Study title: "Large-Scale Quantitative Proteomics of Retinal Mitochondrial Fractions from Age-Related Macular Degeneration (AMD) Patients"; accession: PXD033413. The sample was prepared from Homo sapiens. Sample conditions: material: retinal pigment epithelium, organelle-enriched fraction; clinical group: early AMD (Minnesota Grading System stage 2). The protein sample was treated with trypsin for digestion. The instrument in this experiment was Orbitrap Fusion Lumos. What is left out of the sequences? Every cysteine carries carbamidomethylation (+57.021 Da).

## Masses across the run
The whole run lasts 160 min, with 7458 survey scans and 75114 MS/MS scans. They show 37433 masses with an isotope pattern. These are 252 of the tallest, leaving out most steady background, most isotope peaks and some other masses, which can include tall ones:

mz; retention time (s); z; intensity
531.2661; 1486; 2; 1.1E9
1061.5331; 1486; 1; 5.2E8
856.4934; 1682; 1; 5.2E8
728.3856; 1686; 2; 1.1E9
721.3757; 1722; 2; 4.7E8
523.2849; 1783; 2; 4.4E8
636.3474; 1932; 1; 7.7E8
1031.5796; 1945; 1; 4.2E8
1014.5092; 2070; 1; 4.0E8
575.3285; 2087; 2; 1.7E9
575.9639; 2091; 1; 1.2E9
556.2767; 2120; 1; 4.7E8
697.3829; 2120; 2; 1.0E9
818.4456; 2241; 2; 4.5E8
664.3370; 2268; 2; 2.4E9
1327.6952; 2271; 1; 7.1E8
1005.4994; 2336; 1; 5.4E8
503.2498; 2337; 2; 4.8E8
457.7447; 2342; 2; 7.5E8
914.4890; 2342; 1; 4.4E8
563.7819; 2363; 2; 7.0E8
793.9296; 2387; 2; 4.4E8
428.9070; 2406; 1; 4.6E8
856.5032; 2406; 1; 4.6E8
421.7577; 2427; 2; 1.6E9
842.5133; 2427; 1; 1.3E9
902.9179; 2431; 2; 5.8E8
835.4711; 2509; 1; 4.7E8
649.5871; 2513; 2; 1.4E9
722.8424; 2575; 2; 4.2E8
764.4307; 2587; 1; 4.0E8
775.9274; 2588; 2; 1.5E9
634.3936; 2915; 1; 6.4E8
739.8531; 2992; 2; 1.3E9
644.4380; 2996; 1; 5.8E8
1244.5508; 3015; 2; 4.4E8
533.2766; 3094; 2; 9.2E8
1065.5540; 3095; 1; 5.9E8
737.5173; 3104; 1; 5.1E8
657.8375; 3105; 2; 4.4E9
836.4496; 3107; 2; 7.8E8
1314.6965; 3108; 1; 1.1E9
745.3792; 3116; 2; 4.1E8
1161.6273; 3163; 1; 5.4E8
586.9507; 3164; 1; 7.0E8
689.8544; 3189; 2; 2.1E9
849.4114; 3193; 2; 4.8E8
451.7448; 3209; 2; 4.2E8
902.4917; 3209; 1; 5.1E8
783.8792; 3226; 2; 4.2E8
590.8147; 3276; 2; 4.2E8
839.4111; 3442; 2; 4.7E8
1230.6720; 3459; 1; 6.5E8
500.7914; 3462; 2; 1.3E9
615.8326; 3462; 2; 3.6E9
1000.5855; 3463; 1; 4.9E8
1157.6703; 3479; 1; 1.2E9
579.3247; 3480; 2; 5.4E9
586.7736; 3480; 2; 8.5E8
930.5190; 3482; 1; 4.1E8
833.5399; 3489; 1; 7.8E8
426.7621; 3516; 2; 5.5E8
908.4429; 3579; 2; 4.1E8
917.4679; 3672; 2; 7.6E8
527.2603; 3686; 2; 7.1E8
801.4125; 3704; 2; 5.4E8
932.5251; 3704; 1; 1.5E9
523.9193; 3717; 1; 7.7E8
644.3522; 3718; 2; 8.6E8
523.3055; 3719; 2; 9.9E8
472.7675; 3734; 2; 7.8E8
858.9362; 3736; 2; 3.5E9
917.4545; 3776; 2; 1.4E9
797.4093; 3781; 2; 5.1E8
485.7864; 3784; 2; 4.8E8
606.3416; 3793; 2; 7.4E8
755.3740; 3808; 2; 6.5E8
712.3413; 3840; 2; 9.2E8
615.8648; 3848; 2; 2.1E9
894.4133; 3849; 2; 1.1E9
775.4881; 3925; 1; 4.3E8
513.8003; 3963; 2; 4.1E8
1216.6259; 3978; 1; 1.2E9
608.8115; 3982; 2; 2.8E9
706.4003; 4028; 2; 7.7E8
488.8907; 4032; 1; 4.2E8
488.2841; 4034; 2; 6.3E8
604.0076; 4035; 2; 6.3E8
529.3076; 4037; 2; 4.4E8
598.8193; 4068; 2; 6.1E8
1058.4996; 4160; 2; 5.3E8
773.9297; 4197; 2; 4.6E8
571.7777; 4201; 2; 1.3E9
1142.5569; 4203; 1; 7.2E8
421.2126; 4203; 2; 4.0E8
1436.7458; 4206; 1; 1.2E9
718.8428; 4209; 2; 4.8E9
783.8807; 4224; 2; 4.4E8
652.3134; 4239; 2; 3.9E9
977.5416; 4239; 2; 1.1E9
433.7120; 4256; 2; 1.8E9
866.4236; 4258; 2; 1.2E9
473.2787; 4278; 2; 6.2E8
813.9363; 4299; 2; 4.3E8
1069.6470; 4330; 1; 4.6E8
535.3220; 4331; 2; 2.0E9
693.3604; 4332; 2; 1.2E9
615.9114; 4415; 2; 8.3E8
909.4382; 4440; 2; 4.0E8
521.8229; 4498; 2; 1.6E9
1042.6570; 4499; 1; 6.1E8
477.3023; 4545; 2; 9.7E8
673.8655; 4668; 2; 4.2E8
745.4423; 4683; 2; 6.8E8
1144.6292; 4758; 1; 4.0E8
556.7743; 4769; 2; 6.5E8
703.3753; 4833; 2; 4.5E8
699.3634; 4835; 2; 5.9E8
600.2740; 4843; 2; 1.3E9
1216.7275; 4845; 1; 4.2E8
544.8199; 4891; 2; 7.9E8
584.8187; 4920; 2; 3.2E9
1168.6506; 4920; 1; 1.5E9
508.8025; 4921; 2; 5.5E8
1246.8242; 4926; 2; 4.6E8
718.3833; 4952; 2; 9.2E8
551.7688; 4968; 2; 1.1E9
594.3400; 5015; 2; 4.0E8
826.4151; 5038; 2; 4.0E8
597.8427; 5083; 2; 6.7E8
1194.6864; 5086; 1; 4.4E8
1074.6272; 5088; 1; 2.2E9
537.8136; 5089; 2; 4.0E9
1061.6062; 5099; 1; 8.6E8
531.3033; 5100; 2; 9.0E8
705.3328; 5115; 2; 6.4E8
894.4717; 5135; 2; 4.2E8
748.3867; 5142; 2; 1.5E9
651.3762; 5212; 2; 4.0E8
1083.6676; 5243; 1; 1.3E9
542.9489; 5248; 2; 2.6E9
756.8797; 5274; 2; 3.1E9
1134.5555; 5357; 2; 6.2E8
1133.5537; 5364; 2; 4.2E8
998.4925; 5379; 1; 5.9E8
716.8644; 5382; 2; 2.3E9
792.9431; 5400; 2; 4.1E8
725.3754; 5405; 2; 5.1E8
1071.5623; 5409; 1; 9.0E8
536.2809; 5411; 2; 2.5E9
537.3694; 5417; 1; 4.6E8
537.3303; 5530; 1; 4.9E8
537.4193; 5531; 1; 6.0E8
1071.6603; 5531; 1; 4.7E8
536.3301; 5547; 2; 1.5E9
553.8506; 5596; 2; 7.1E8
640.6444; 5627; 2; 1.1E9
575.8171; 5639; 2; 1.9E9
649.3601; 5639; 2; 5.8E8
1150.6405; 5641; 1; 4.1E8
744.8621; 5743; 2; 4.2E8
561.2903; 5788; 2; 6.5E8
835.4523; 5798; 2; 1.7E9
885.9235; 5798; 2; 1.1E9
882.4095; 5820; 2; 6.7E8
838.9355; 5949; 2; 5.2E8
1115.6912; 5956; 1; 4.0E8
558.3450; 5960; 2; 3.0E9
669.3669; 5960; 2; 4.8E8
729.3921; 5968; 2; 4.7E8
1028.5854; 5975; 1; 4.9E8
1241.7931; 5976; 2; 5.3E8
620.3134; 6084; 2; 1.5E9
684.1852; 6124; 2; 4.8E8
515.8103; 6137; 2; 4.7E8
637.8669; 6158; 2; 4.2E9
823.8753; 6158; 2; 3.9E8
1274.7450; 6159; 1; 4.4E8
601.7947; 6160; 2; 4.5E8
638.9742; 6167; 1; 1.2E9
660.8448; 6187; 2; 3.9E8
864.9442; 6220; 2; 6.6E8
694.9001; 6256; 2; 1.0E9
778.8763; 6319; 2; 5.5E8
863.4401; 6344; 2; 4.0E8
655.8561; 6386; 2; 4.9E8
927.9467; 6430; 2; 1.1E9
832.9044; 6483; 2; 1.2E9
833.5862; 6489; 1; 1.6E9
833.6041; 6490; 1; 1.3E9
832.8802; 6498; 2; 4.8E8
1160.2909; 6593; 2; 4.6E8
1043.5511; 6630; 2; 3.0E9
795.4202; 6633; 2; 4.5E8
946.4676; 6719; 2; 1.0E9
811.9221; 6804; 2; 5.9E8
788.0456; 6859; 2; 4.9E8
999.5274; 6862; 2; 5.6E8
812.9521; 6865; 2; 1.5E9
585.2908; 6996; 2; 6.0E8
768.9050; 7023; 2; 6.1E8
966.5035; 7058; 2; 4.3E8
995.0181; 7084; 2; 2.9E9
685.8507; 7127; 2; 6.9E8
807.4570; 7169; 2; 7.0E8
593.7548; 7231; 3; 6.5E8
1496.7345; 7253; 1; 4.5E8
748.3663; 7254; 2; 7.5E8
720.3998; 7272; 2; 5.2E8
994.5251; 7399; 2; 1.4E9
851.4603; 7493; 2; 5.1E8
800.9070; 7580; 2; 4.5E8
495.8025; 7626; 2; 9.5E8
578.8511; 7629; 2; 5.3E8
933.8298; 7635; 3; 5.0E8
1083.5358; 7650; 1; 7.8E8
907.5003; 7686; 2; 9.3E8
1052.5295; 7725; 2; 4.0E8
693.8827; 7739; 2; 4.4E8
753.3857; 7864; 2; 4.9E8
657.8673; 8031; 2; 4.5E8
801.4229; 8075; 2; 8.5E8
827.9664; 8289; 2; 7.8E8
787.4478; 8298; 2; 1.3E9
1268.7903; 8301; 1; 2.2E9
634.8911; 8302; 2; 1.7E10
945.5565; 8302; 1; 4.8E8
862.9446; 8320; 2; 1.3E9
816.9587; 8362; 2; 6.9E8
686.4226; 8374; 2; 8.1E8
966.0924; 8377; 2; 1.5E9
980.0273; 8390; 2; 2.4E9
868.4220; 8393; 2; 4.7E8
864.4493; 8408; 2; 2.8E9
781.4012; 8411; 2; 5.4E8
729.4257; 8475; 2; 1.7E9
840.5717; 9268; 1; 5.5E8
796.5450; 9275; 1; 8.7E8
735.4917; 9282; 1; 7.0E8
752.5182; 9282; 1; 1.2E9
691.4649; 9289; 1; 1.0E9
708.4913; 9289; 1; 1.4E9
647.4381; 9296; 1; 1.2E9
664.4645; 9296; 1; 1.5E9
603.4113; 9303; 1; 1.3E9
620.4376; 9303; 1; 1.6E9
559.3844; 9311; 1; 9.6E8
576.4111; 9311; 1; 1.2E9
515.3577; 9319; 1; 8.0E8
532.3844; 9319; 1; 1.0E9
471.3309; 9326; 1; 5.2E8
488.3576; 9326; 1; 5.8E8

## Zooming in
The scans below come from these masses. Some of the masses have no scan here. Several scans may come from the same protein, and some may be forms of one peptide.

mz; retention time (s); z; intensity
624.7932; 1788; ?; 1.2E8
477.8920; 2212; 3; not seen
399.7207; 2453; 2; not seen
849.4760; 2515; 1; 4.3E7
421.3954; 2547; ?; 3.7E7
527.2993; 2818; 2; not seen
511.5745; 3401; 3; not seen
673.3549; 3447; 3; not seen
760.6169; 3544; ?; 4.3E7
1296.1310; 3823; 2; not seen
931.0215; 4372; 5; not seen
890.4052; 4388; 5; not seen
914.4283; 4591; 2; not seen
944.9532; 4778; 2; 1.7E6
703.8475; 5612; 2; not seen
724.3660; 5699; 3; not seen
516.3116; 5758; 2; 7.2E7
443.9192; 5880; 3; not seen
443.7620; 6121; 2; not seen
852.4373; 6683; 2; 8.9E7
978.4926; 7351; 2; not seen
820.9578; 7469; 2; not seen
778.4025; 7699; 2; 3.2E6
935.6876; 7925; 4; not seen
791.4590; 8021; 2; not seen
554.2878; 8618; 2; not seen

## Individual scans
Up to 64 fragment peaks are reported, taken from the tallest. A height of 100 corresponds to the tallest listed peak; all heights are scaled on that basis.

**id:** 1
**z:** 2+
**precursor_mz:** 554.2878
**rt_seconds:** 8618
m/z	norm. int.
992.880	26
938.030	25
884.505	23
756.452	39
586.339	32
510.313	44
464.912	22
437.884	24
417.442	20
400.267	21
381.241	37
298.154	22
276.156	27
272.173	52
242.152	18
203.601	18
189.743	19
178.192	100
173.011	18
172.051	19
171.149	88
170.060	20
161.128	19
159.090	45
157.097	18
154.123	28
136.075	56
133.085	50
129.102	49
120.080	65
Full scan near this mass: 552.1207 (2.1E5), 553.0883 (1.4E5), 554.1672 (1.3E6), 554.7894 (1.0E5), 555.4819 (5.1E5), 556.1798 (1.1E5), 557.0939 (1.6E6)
What each peak is: -
Call: no confident match

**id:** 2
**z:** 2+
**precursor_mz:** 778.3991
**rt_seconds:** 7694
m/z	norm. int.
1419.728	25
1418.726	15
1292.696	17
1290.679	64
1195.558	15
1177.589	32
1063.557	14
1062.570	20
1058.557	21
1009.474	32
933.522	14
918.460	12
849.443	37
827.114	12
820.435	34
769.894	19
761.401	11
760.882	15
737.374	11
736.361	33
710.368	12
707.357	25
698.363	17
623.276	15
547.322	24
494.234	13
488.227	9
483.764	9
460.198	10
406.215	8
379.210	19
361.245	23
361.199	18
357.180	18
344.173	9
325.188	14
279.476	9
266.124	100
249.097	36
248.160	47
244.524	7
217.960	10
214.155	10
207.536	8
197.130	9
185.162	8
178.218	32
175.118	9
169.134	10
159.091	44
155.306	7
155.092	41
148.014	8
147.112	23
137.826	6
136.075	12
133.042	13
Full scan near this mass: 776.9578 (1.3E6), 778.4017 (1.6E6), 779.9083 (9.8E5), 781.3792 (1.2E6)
What each peak is: 147.112 = y1, 248.160 = y2, 361.245 = y3, 547.322 = y4, 707.357 = y5, 820.435 = y6, 933.522 = y7, 1062.570 = y8, 1177.589 = y9, 1290.679 = y10, 1418.726 = y11, 266.124 = b2, 379.210 = b3, 494.234 = b4, 623.276 = b5, 736.361 = b6, 849.443 = b7, 1009.474 = b8, 1195.558 = b9, 249.097 = b2-NH3, 361.199 = b3-H2O, 769.894 = parent-NH3^2+, 460.198 = ICW internal, 133.042 = immonium C(cam), 159.091 = immonium W, 1419.728 = y11 13C
Call: HQLDEIICWLTK - 99%

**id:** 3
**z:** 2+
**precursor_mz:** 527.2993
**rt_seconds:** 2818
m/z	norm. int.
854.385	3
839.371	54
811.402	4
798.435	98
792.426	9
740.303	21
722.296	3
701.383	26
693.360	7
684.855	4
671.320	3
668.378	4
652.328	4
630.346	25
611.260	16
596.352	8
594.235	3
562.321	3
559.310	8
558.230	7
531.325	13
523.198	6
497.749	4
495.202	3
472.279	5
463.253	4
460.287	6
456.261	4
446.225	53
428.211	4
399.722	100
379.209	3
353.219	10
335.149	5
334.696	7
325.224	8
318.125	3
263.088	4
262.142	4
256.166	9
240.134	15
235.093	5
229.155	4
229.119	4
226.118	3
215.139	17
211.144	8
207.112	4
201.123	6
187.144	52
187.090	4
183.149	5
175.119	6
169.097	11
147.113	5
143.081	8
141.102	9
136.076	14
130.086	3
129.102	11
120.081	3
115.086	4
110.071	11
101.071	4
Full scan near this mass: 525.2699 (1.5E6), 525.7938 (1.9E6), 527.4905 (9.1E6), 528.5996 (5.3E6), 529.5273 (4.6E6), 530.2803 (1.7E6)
What each peak is: 147.113 = y1, 262.142 = y2, 446.225 = y4, 559.310 = y5, 630.346 = y6, 701.383 = y7, 798.435 = y8, 399.722 = y8^2+, 456.261 = y9^2+, 143.081 = b2, 256.166 = b3, 353.219 = b4, 129.102 = y1-H2O, 130.086 = y1-NH3, 428.211 = y4-H2O, 115.086 = a2, 325.224 = a4, 141.102 = PA-CO internal, 169.097 = PA internal, 183.149 = IP-CO internal, 211.144 = IP internal, 240.134 = PAA internal
Call: AAIPAALPSDK - 99%

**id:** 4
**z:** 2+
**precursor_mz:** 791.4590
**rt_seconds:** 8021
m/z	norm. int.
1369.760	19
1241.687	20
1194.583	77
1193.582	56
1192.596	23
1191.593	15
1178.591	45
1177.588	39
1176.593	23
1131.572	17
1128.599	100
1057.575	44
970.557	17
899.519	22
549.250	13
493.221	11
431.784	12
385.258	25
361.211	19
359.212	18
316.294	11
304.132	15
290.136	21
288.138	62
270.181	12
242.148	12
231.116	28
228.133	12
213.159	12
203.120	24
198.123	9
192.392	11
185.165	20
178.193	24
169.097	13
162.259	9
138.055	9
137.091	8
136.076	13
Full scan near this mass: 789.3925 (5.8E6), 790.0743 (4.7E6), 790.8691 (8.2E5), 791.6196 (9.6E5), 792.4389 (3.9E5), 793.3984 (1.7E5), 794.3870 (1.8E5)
What each peak is: 385.258 = y3, 899.519 = y7, 970.557 = y8, 1057.575 = y9, 1128.599 = y10, 1241.687 = y11, 1369.760 = y13, 213.159 = b2, 270.181 = b3, 185.165 = a2, 228.133 = VGA internal, 242.148 = GAL internal
Call: LVGALASALCQLPLR - 99%

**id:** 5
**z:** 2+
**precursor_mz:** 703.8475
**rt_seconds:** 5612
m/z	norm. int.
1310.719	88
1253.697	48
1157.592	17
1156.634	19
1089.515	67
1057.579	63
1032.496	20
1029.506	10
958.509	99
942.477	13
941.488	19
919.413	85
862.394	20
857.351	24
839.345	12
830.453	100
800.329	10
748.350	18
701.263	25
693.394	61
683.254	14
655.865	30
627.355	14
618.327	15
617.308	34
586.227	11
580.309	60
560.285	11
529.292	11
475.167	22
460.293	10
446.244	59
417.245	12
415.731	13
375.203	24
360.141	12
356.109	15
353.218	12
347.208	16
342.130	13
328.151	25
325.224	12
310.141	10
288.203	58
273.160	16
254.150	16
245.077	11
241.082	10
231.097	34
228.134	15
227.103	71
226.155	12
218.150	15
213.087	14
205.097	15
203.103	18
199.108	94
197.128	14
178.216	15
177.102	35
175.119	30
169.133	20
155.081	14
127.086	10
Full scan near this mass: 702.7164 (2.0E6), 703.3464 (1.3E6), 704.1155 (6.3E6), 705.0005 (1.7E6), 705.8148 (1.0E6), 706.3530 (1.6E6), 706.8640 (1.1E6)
What each peak is: 218.150 = y2, 446.244 = y4, 560.285 = y5, 617.308 = y6, 748.350 = y7, 862.394 = y8, 919.413 = y9, 1032.496 = y10, 1089.515 = y11, 205.097 = b2, 375.203 = b4, 177.102 = a2, 347.208 = a4, 228.134 = GLG internal
Call: GFIGLGNMGNPMAK - 99%

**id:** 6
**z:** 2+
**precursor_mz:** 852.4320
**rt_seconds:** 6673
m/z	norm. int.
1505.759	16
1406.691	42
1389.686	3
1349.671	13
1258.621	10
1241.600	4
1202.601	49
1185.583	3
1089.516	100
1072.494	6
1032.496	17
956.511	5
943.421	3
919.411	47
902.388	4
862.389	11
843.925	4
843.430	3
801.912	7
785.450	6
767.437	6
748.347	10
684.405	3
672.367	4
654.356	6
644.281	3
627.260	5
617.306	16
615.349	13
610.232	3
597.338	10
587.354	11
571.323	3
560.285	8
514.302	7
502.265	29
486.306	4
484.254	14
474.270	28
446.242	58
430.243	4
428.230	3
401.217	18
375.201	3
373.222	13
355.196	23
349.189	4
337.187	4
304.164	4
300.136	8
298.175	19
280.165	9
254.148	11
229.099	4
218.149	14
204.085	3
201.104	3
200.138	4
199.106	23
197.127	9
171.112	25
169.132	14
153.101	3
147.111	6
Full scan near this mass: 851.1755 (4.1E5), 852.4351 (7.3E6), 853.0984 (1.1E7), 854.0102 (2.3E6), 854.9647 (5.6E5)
Relative to scan 5, this peptide measures about 297.17 Da heavier. Shared peaks include that scan's y4, y5, y6, y7, y8, y9, y10 and y11. Moved by the same mass: that scan's b2 to 502.265 (b5 here), b4 to 672.367 (b7 here).
What each peak is: 147.111 = y1, 218.149 = y2, 349.189 = y3, 446.242 = y4, 560.285 = y5, 617.306 = y6, 748.347 = y7, 862.389 = y8, 919.411 = y9, 1032.496 = y10, 1089.516 = y11, 1202.601 = y12, 1349.671 = y13, 1406.691 = y14, 1505.759 = y15, 801.912 = y16^2+, 199.106 = b2, 298.175 = b3, 355.196 = b4, 502.265 = b5, 615.349 = b6, 672.367 = b7, 785.450 = b8, 956.511 = b10, 1258.621 = b13, 200.138 = y2-H2O, 428.230 = y4-H2O, 902.388 = y9-NH3, 1072.494 = y11-NH3, 1185.583 = y12-NH3, 280.165 = b3-H2O, 337.187 = b4-H2O, 484.254 = b5-H2O, 597.338 = b6-H2O, 654.356 = b7-H2O, 767.437 = b8-H2O, 1241.600 = b13-NH3, 171.112 = a2, 474.270 = a5, 587.354 = a6, 843.430 = parent-H2O^2+, 843.925 = parent-NH3^2+, 169.132 = PV-CO internal, 197.127 = PV internal, 201.104 = PM-CO internal, 229.099 = PM internal, 254.148 = PVG internal, 300.136 = PMA internal, 304.164 = VGF internal, 375.201 = GFIG internal, 401.217 = PVGF internal, 514.302 = PVGFI internal, 571.323 = PVGFIG internal
Call: TPVGFIGLGNMGNPMAK - 99%

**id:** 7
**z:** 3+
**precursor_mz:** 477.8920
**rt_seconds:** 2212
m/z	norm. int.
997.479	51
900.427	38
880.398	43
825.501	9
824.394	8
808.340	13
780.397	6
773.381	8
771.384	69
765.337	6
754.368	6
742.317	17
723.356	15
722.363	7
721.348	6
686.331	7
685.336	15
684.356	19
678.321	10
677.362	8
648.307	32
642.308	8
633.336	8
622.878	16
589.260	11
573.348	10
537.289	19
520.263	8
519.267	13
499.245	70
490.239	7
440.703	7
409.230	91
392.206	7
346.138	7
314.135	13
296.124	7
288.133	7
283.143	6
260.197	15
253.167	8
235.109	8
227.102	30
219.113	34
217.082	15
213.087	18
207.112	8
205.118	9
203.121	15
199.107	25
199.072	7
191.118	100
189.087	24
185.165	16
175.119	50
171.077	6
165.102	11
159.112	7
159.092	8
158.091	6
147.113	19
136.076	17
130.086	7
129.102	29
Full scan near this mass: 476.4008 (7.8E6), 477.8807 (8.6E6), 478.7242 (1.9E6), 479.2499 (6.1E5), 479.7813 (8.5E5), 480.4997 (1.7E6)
What each peak is: 175.119 = y1, 409.230 = y3, 205.118 = y3^2+, 537.289 = y4, 684.356 = y5, 771.384 = y6, 900.427 = y7, 997.479 = y8, 499.245 = y8^2+, 219.113 = b2, 158.091 = y1-NH3, 392.206 = y3-NH3, 520.263 = y4-NH3, 754.368 = y6-NH3, 490.239 = y8-H2O^2+, 288.133 = b3-H2O, 191.118 = a2, 189.087 = SE-CO internal, 199.072 = SE-H2O internal, 199.107 = EP-CO internal, 207.112 = FS-CO internal, 217.082 = SE internal, 227.102 = EP internal, 235.109 = FS internal, 296.124 = SEP-H2O internal, 314.135 = SEP internal, 589.260 = PESFQ internal
Call: AFSEPESFQPHR - 99%

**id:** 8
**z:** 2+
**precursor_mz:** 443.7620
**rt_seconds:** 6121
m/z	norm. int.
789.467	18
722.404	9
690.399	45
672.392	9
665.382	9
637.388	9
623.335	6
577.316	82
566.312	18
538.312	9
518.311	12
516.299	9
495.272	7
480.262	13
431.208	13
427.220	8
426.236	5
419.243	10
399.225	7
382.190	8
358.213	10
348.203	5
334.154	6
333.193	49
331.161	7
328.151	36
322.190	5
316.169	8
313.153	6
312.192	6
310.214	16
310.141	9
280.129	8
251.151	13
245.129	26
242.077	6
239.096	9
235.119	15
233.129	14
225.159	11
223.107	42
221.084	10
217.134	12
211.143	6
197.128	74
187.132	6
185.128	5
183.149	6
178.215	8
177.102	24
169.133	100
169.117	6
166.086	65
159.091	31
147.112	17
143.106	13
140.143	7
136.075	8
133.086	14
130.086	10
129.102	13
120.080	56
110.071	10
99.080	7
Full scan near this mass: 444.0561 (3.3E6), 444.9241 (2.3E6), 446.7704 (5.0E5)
What each peak is: 147.112 = y1, 333.193 = y2, 480.262 = y3, 577.316 = y4, 690.399 = y5, 789.467 = y6, 197.128 = b2, 310.214 = b3, 129.102 = y1-H2O, 130.086 = y1-NH3, 316.169 = y2-NH3, 722.404 = b6-H2O, 169.133 = a2, 183.149 = LP-CO internal, 211.143 = LP internal, 217.134 = PF-CO internal, 245.129 = PF internal, 334.154 = FW internal, 358.213 = LPF internal, 431.208 = PFW internal, 120.080 = immonium F, 159.091 = immonium W
Call: PVLPFWK - 99%

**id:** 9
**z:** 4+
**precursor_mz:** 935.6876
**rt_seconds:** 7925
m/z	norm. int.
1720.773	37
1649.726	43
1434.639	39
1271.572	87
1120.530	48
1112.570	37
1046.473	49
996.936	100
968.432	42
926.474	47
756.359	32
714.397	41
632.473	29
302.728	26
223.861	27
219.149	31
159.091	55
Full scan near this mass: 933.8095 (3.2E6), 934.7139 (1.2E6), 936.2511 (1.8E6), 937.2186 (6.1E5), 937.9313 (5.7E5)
What each peak is: 756.359 = y6, 1271.572 = y11, 1434.639 = y12, 1649.726 = y14, 1720.773 = y15, 968.432 = y17^2+, 996.936 = y18^2+, 1046.473 = y19^2+, 714.397 = b6, 159.091 = immonium W
Call: LTKEEILENWNMFVGSQATNYGEDLTKN(deam)HDEL - 80%

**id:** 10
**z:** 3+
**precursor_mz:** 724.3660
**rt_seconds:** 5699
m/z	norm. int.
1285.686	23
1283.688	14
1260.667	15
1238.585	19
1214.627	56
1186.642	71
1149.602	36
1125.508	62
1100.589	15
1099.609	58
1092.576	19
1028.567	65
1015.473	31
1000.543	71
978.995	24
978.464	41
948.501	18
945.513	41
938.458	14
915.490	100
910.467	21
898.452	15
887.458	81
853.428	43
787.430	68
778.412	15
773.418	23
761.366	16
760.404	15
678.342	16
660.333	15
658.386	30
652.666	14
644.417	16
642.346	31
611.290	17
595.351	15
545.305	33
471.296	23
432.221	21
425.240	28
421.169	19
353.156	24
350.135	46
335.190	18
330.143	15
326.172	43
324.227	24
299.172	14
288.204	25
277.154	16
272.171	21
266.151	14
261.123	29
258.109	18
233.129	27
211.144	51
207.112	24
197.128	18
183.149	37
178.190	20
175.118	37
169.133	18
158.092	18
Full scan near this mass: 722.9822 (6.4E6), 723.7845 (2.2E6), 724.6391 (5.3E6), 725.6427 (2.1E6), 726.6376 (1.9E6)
What each peak is: 175.118 = y1, 288.204 = y2, 945.513 = y7, 1092.576 = y8, 1149.602 = y9, 760.404 = y12^2+, 853.428 = y14^2+, 652.666 = y16^3+, 353.156 = b3, 158.092 = y1-NH3
Call: SQHLGEELQGFWDKEVLR - 90%

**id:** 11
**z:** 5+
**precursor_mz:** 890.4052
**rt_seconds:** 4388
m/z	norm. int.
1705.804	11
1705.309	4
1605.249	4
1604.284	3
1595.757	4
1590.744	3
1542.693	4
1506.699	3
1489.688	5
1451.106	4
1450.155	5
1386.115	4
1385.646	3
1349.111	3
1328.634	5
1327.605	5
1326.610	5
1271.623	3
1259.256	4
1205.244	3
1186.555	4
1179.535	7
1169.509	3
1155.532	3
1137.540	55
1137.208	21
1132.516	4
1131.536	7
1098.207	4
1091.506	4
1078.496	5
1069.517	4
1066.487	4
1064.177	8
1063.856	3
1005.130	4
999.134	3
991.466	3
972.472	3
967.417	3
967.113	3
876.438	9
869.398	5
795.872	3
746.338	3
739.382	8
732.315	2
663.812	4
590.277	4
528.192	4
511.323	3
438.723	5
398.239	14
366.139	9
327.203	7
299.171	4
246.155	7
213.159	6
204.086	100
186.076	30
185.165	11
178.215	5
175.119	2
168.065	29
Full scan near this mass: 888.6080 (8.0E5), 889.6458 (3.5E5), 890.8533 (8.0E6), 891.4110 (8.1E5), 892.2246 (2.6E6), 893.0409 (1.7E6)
What each peak is: 175.119 = y1, 246.155 = y2, 739.382 = y7, 876.438 = y8, 438.723 = y8^2+, 991.466 = y9, 1078.496 = y10, 1179.535 = y11, 590.277 = y11^2+, 1326.610 = y12, 663.812 = y12^2+, 1489.688 = y13, 1590.744 = y14, 795.872 = y14^2+, 869.398 = y15^2+, 213.159 = b2, 327.203 = b3, 398.239 = b4, 511.323 = b5, 185.165 = a2, 168.065 = oxonium HexNAc-2H2O, 186.076 = oxonium HexNAc-H2O, 204.086 = oxonium HexNAc, 366.139 = oxonium HexHexNAc, 528.192 = oxonium Hex2HexNAc, 1069.517 = Y0^3+, 1137.208 = Y1^3+, 1705.309 = Y1^2+, 299.171 = LNA internal, 1137.540 = Y1^3+ 13C, 1327.605 = y12 13C, 1705.804 = Y1^2+ 13C
Call: VLNAIEDNGLKNSTFTYFTSDHGGHLEAR plus an N-glycan near 1241 Da; its composition is open - 90%

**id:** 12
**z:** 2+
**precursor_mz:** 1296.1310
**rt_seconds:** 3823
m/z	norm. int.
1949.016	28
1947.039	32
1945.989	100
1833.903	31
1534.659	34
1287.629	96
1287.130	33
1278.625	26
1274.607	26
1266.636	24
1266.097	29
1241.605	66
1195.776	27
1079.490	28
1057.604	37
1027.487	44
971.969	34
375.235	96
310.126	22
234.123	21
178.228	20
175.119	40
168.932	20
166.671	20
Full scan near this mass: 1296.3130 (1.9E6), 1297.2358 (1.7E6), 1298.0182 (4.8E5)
What each peak is: 175.119 = y1, 375.235 = y3, 1057.604 = y9, 1534.659 = b14, 1287.130 = parent-H2O^2+, 1287.629 = parent-NH3^2+
Call: GVCPCSGEGVTHHRPPLLFDLSR - 60%

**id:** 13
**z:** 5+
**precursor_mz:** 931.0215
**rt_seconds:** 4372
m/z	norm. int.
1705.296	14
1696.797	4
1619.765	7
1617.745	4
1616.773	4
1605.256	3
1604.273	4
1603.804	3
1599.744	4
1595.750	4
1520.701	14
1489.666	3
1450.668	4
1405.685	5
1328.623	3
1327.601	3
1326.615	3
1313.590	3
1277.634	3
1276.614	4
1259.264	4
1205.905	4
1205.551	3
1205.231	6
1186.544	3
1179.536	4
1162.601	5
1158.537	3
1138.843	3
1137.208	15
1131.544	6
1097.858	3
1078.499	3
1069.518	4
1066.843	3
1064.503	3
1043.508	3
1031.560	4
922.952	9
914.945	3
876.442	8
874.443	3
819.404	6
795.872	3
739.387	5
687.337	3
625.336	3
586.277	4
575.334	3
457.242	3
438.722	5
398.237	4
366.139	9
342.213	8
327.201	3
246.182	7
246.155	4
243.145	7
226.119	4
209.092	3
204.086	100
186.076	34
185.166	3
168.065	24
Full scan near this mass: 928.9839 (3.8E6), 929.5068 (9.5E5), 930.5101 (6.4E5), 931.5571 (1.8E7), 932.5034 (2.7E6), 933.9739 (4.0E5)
What each peak is: 246.155 = y2, 625.336 = y5, 739.387 = y7, 876.442 = y8, 438.722 = y8^2+, 1078.499 = y10, 1179.536 = y11, 1326.615 = y12, 1489.666 = y13, 795.872 = y14^2+, 327.201 = b3, 398.237 = b4, 185.166 = a2, 168.065 = oxonium HexNAc-2H2O, 186.076 = oxonium HexNAc-H2O, 204.086 = oxonium HexNAc, 366.139 = oxonium HexHexNAc, 1069.518 = Y0^3+, 1137.208 = Y1^3+, 1705.296 = Y1^2+, 243.145 = KN internal
Call: VLNAIEDNGLKNSTFTYFTSDHGGHLEAR, glycosylated (about 1445 Da of glycan, composition uncertain) - 90%

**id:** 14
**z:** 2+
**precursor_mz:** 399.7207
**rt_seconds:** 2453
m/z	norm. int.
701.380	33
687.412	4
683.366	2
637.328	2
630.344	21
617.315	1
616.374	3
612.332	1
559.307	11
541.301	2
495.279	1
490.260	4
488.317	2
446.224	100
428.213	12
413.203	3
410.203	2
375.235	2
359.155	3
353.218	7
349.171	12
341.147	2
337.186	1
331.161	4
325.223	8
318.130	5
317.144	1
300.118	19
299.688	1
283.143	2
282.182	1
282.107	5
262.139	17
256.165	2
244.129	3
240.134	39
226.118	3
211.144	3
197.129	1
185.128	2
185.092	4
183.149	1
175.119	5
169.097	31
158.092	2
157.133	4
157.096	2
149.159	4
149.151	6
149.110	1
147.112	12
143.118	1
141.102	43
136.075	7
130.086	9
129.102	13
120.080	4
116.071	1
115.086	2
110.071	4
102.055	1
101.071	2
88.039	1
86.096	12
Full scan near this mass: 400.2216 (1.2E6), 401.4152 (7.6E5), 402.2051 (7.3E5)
Against scan 3, this peptide measures about 255.16 Da lighter. Recurring here: that scan's y1, y2, y4, y5, y6 and y7.
What each peak is: 147.112 = y1, 262.139 = y2, 349.171 = y3, 446.224 = y4, 559.307 = y5, 630.344 = y6, 701.380 = y7, 169.097 = b2, 240.134 = b3, 353.218 = b4, 129.102 = y1-H2O, 130.086 = y1-NH3, 244.129 = y2-H2O, 331.161 = y3-H2O, 428.213 = y4-H2O, 541.301 = y5-H2O, 612.332 = y6-H2O, 683.366 = y7-H2O, 141.102 = a2, 325.223 = a4, 157.096 = PS-CO internal, 157.133 = AL-CO internal, 183.149 = LP-CO internal, 185.092 = PS internal, 185.128 = AL internal, 211.144 = LP internal, 256.165 = AAL internal, 282.107 = PSD-H2O internal, 282.182 = ALP internal, 300.118 = PSD internal, 413.203 = LPSD internal, 86.096 = immonium L/I, 88.039 = immonium D
Call: PAALPSDK - 99%

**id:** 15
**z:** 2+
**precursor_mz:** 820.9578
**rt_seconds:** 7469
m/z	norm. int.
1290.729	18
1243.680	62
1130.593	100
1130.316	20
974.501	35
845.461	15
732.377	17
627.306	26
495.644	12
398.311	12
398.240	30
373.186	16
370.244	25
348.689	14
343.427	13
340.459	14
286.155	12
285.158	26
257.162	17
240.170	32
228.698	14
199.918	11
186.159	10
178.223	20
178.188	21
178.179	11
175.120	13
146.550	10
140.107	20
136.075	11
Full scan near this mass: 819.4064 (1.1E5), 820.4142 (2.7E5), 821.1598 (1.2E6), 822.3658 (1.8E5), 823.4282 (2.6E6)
What each peak is: 175.120 = y1, 732.377 = y6, 845.461 = y7, 974.501 = y8, 1130.593 = y10, 1243.680 = y11, 398.240 = b5, 370.244 = a5, 285.158 = GAGV internal, 286.155 = VW internal, 373.186 = SVW internal
Call: IGAGVIGVELGSVWQR - 90%

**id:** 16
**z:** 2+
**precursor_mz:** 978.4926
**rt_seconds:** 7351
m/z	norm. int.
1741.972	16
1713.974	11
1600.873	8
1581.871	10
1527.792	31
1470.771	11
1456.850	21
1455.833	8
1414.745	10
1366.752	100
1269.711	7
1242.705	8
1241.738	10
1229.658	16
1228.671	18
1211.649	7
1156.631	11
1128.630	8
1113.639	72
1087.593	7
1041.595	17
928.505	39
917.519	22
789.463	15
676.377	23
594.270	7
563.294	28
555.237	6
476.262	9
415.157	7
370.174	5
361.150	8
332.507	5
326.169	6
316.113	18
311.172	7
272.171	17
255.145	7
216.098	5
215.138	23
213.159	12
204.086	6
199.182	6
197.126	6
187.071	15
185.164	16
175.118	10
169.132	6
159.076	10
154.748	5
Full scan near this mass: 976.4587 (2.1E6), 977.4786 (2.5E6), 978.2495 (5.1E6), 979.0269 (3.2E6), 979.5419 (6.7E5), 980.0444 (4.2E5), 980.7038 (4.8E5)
What each peak is: 175.118 = y1, 272.171 = y2, 476.262 = y4, 563.294 = y5, 676.377 = y6, 789.463 = y7, 917.519 = y8, 1113.639 = y10, 1228.671 = y11, 1470.771 = y14, 1527.792 = y15, 187.071 = b2, 316.113 = b3, 255.145 = y2-NH3, 1211.649 = y11-NH3, 159.076 = a2, 169.132 = PV-CO internal, 197.126 = PV internal
Call: GEELGGGQDPVQLLSGFPR - 99%

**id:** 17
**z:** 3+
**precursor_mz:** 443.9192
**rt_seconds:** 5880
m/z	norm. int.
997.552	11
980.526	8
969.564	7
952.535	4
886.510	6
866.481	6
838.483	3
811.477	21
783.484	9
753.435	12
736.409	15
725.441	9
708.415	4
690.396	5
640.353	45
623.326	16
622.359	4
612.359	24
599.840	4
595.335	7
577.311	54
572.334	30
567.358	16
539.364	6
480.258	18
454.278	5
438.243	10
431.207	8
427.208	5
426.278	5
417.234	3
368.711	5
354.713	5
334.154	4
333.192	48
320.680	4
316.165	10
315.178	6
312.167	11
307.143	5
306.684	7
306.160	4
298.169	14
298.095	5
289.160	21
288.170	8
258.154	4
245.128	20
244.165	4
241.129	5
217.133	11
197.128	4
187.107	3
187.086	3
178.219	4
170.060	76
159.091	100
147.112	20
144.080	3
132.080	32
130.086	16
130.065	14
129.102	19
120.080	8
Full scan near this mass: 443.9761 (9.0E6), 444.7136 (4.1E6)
Compared with scan 8, the neutral mass is about 443.23 Da heavier. Shared peaks include that scan's y1, y2, y3, y4 and y5. Shifted by that mass: scan 8's b2 to 640.353 (b5 here), b3 to 753.435 (b6 here).
What each peak is: 147.112 = y1, 333.192 = y2, 480.258 = y3, 577.311 = y4, 289.160 = y4^2+, 690.396 = y5, 886.510 = y7, 572.334 = y9^2+, 640.353 = b5, 320.680 = b5^2+, 753.435 = b6, 997.552 = b8, 129.102 = y1-H2O, 130.086 = y1-NH3, 315.178 = y2-H2O, 316.165 = y2-NH3, 427.208 = b3-NH3, 623.326 = b5-NH3, 312.167 = b5-NH3^2+, 736.409 = b6-NH3, 368.711 = b6-NH3^2+, 417.234 = b7-NH3^2+, 980.526 = b8-NH3, 612.359 = a5, 725.441 = a6, 969.564 = a8, 438.243 = parent-NH3^3+, 197.128 = PV internal, 217.133 = PF-CO internal, 245.128 = PF internal, 258.154 = TR internal, 306.160 = FW-CO internal, 334.154 = FW internal, 431.207 = PFW internal, 454.278 = TRPV internal, 120.080 = immonium F, 159.091 = immonium W
Call: WTRPVLPFWK - 99%

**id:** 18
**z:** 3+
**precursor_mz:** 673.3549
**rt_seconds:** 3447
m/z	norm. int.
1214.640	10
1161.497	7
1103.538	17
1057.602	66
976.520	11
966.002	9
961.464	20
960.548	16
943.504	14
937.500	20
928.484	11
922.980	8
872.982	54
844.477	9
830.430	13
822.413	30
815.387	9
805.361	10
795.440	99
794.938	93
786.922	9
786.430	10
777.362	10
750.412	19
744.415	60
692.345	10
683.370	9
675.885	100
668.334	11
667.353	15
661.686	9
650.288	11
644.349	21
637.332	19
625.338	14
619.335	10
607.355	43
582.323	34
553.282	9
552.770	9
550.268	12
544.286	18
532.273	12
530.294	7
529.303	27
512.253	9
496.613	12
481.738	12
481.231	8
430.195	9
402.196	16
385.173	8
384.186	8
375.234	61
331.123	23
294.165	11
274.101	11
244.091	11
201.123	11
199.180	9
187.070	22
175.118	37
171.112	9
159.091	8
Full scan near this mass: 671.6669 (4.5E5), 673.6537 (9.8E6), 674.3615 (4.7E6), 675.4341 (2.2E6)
What each peak is: 175.118 = y1, 375.234 = y3, 637.332 = y5, 750.412 = y6, 960.548 = y8, 1057.602 = y9, 529.303 = y9^2+, 607.355 = y10^2+, 675.885 = y11^2+, 744.415 = y12^2+, 794.938 = y13^2+, 844.477 = y14^2+, 872.982 = y15^2+, 582.323 = y15^3+, 937.500 = y16^2+, 625.338 = y16^3+, 966.002 = y17^2+, 644.349 = y17^3+, 274.101 = b3, 331.123 = b4, 430.195 = b5, 805.361 = b8, 961.464 = b9, 481.231 = b9^2+, 822.413 = b15^2+, 786.430 = y13-NH3^2+, 928.484 = y16-H2O^2+, 650.288 = b7-H2O, 402.196 = a5, 777.362 = a8, 667.353 = parent-H2O^3+, 187.070 = GE internal, 201.123 = VT internal, 244.091 = GEG internal, 294.165 = HR internal, 532.273 = THHR internal, 683.370 = PPLLFD internal, 795.440 = y13^2+ 13C
Call: SGEGVTHHRPPLLFDLSR - 99%

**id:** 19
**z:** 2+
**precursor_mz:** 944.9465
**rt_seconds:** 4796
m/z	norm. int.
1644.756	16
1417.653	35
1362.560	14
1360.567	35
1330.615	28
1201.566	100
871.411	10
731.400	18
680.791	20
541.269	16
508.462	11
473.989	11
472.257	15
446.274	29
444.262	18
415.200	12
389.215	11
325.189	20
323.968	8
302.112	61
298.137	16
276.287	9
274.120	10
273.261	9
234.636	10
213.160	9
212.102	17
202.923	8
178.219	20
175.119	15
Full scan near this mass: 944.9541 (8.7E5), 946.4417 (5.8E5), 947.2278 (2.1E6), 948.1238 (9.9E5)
What each peak is: 175.119 = y1, 446.274 = y4, 731.400 = y7, 1201.566 = y11, 1330.615 = y12, 1417.653 = y13, 1644.756 = y16, 871.411 = y17^2+, 472.257 = b5, 541.269 = b6-H2O, 444.262 = a5, 212.102 = PGG internal, 325.189 = PGGL internal
Call: FPGGLSEPEEDIGDTAVR - 90%

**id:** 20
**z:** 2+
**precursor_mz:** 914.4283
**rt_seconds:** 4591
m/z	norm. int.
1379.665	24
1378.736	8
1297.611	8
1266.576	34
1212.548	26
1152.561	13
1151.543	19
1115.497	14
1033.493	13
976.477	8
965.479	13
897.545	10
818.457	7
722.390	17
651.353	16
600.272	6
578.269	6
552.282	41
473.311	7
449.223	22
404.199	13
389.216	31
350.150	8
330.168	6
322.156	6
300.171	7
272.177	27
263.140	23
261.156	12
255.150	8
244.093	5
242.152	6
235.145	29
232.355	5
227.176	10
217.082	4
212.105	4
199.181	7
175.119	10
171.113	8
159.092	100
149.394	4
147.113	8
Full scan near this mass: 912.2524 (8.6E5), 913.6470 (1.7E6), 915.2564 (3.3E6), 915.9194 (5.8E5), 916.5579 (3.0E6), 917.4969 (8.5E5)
What each peak is: 147.113 = y1, 261.156 = y2, 389.216 = y4, 552.282 = y5, 651.353 = y6, 722.390 = y7, 965.479 = y9, 1151.543 = y11, 1266.576 = y12, 1379.665 = y13, 263.140 = b2, 449.223 = b3, 235.145 = a2, 171.113 = AV internal, 244.093 = EN internal, 272.177 = WI-CO internal, 300.171 = WI internal, 322.156 = YW-CO internal, 350.150 = YW internal, 578.269 = YWID internal, 159.092 = immonium W
Call: VYWIDGENEAVYGANK - 99%

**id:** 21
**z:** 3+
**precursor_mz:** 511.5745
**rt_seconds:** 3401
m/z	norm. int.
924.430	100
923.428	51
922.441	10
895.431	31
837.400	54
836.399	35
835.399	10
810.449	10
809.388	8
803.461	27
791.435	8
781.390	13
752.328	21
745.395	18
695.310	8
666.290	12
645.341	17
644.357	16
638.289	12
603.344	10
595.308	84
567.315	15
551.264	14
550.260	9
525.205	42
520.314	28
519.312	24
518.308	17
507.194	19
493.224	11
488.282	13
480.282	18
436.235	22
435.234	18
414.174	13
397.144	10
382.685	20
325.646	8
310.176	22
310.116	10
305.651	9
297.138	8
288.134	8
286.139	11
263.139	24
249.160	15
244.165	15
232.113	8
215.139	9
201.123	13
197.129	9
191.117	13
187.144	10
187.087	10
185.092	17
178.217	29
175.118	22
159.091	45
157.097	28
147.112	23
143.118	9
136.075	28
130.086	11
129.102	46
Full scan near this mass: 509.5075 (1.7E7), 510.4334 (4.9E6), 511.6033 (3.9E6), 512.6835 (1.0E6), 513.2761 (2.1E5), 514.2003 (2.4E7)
What each peak is: 147.112 = y1, 310.176 = y2, 480.282 = y4, 595.308 = y5, 781.390 = y6, 895.431 = y8, 310.116 = b3, 397.144 = b4, 525.205 = b5, 638.289 = b6, 695.310 = b7, 752.328 = b8, 129.102 = y1-H2O, 130.086 = y1-NH3, 382.685 = y6-NH3^2+, 507.194 = b5-H2O, 286.139 = N(deam)GI internal, 136.075 = immonium Y, 159.091 = immonium W
Call: DGHSQLGGWN(deam)GIYK - 99%

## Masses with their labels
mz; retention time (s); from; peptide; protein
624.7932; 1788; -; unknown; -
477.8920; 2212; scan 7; AFSEPESFQPHR; CYP27A1
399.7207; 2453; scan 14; PAALPSDK; CYP27A1
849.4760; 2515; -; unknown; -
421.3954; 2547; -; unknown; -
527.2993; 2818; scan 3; AAIPAALPSDK; CYP27A1
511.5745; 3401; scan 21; DGHSQLGGWN(deam)GIYK; ARSD
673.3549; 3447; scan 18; SGEGVTHHRPPLLFDLSR; ARSD
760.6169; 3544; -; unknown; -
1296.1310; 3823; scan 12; GVCPCSGEGVTHHRPPLLFDLSR (uncertain); ARSD, if the peptide is right
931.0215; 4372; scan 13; VLNAIEDNGLKNSTFTYFTSDHGGHLEAR carrying about 1445 Da of N-glycan of unsettled composition; ARSD
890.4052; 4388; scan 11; VLNAIEDNGLKNSTFTYFTSDHGGHLEAR with an N-glycan of about 1241 Da, composition not settled; ARSD
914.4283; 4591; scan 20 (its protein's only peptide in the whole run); VYWIDGENEAVYGANK; VLDLR (rests on one peptide)
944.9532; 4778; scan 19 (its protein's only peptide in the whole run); FPGGLSEPEEDIGDTAVR; NUDT6 (rests on one peptide)
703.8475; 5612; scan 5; GFIGLGNMGNPMAK; HIBADH
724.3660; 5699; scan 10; SQHLGEELQGFWDKEVLR; ABCC4
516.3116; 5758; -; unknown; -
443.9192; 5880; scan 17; WTRPVLPFWK; CYP27A1
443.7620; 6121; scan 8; PVLPFWK; CYP27A1
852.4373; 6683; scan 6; TPVGFIGLGNMGNPMAK; HIBADH
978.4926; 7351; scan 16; GEELGGGQDPVQLLSGFPR; UBXN1
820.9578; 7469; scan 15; IGAGVIGVELGSVWQR; DLD
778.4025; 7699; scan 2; HQLDEIICWLTK; UTRN
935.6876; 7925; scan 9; LTKEEILENWNMFVGSQATNYGEDLTKN(deam)HDEL (uncertain); RCN1, if the peptide is right
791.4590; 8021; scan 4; LVGALASALCQLPLR; IL17RC
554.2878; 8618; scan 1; unknown; -

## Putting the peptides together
- Scans 3, 7, 8, 14 and 17: 5 peptides of Sterol 26-hydroxylase, mitochondrial (CYP27A1, Q02318). These scans cover residues 29-39, 260-269 and 437-448 of its 531 residues.
- Scans 5 and 6: 2 peptides of 3-hydroxyisobutyrate dehydrogenase, mitochondrial (HIBADH, P31937). These scans cover residues 40-56 of its 336 residues.
- Scans 11, 13, 18 and 21: 3 peptides of Arylsulfatase D (ARSD, P51689). These scans cover residues 336-378 and 504-521 of its 593 residues. Scan 12 may belong here too.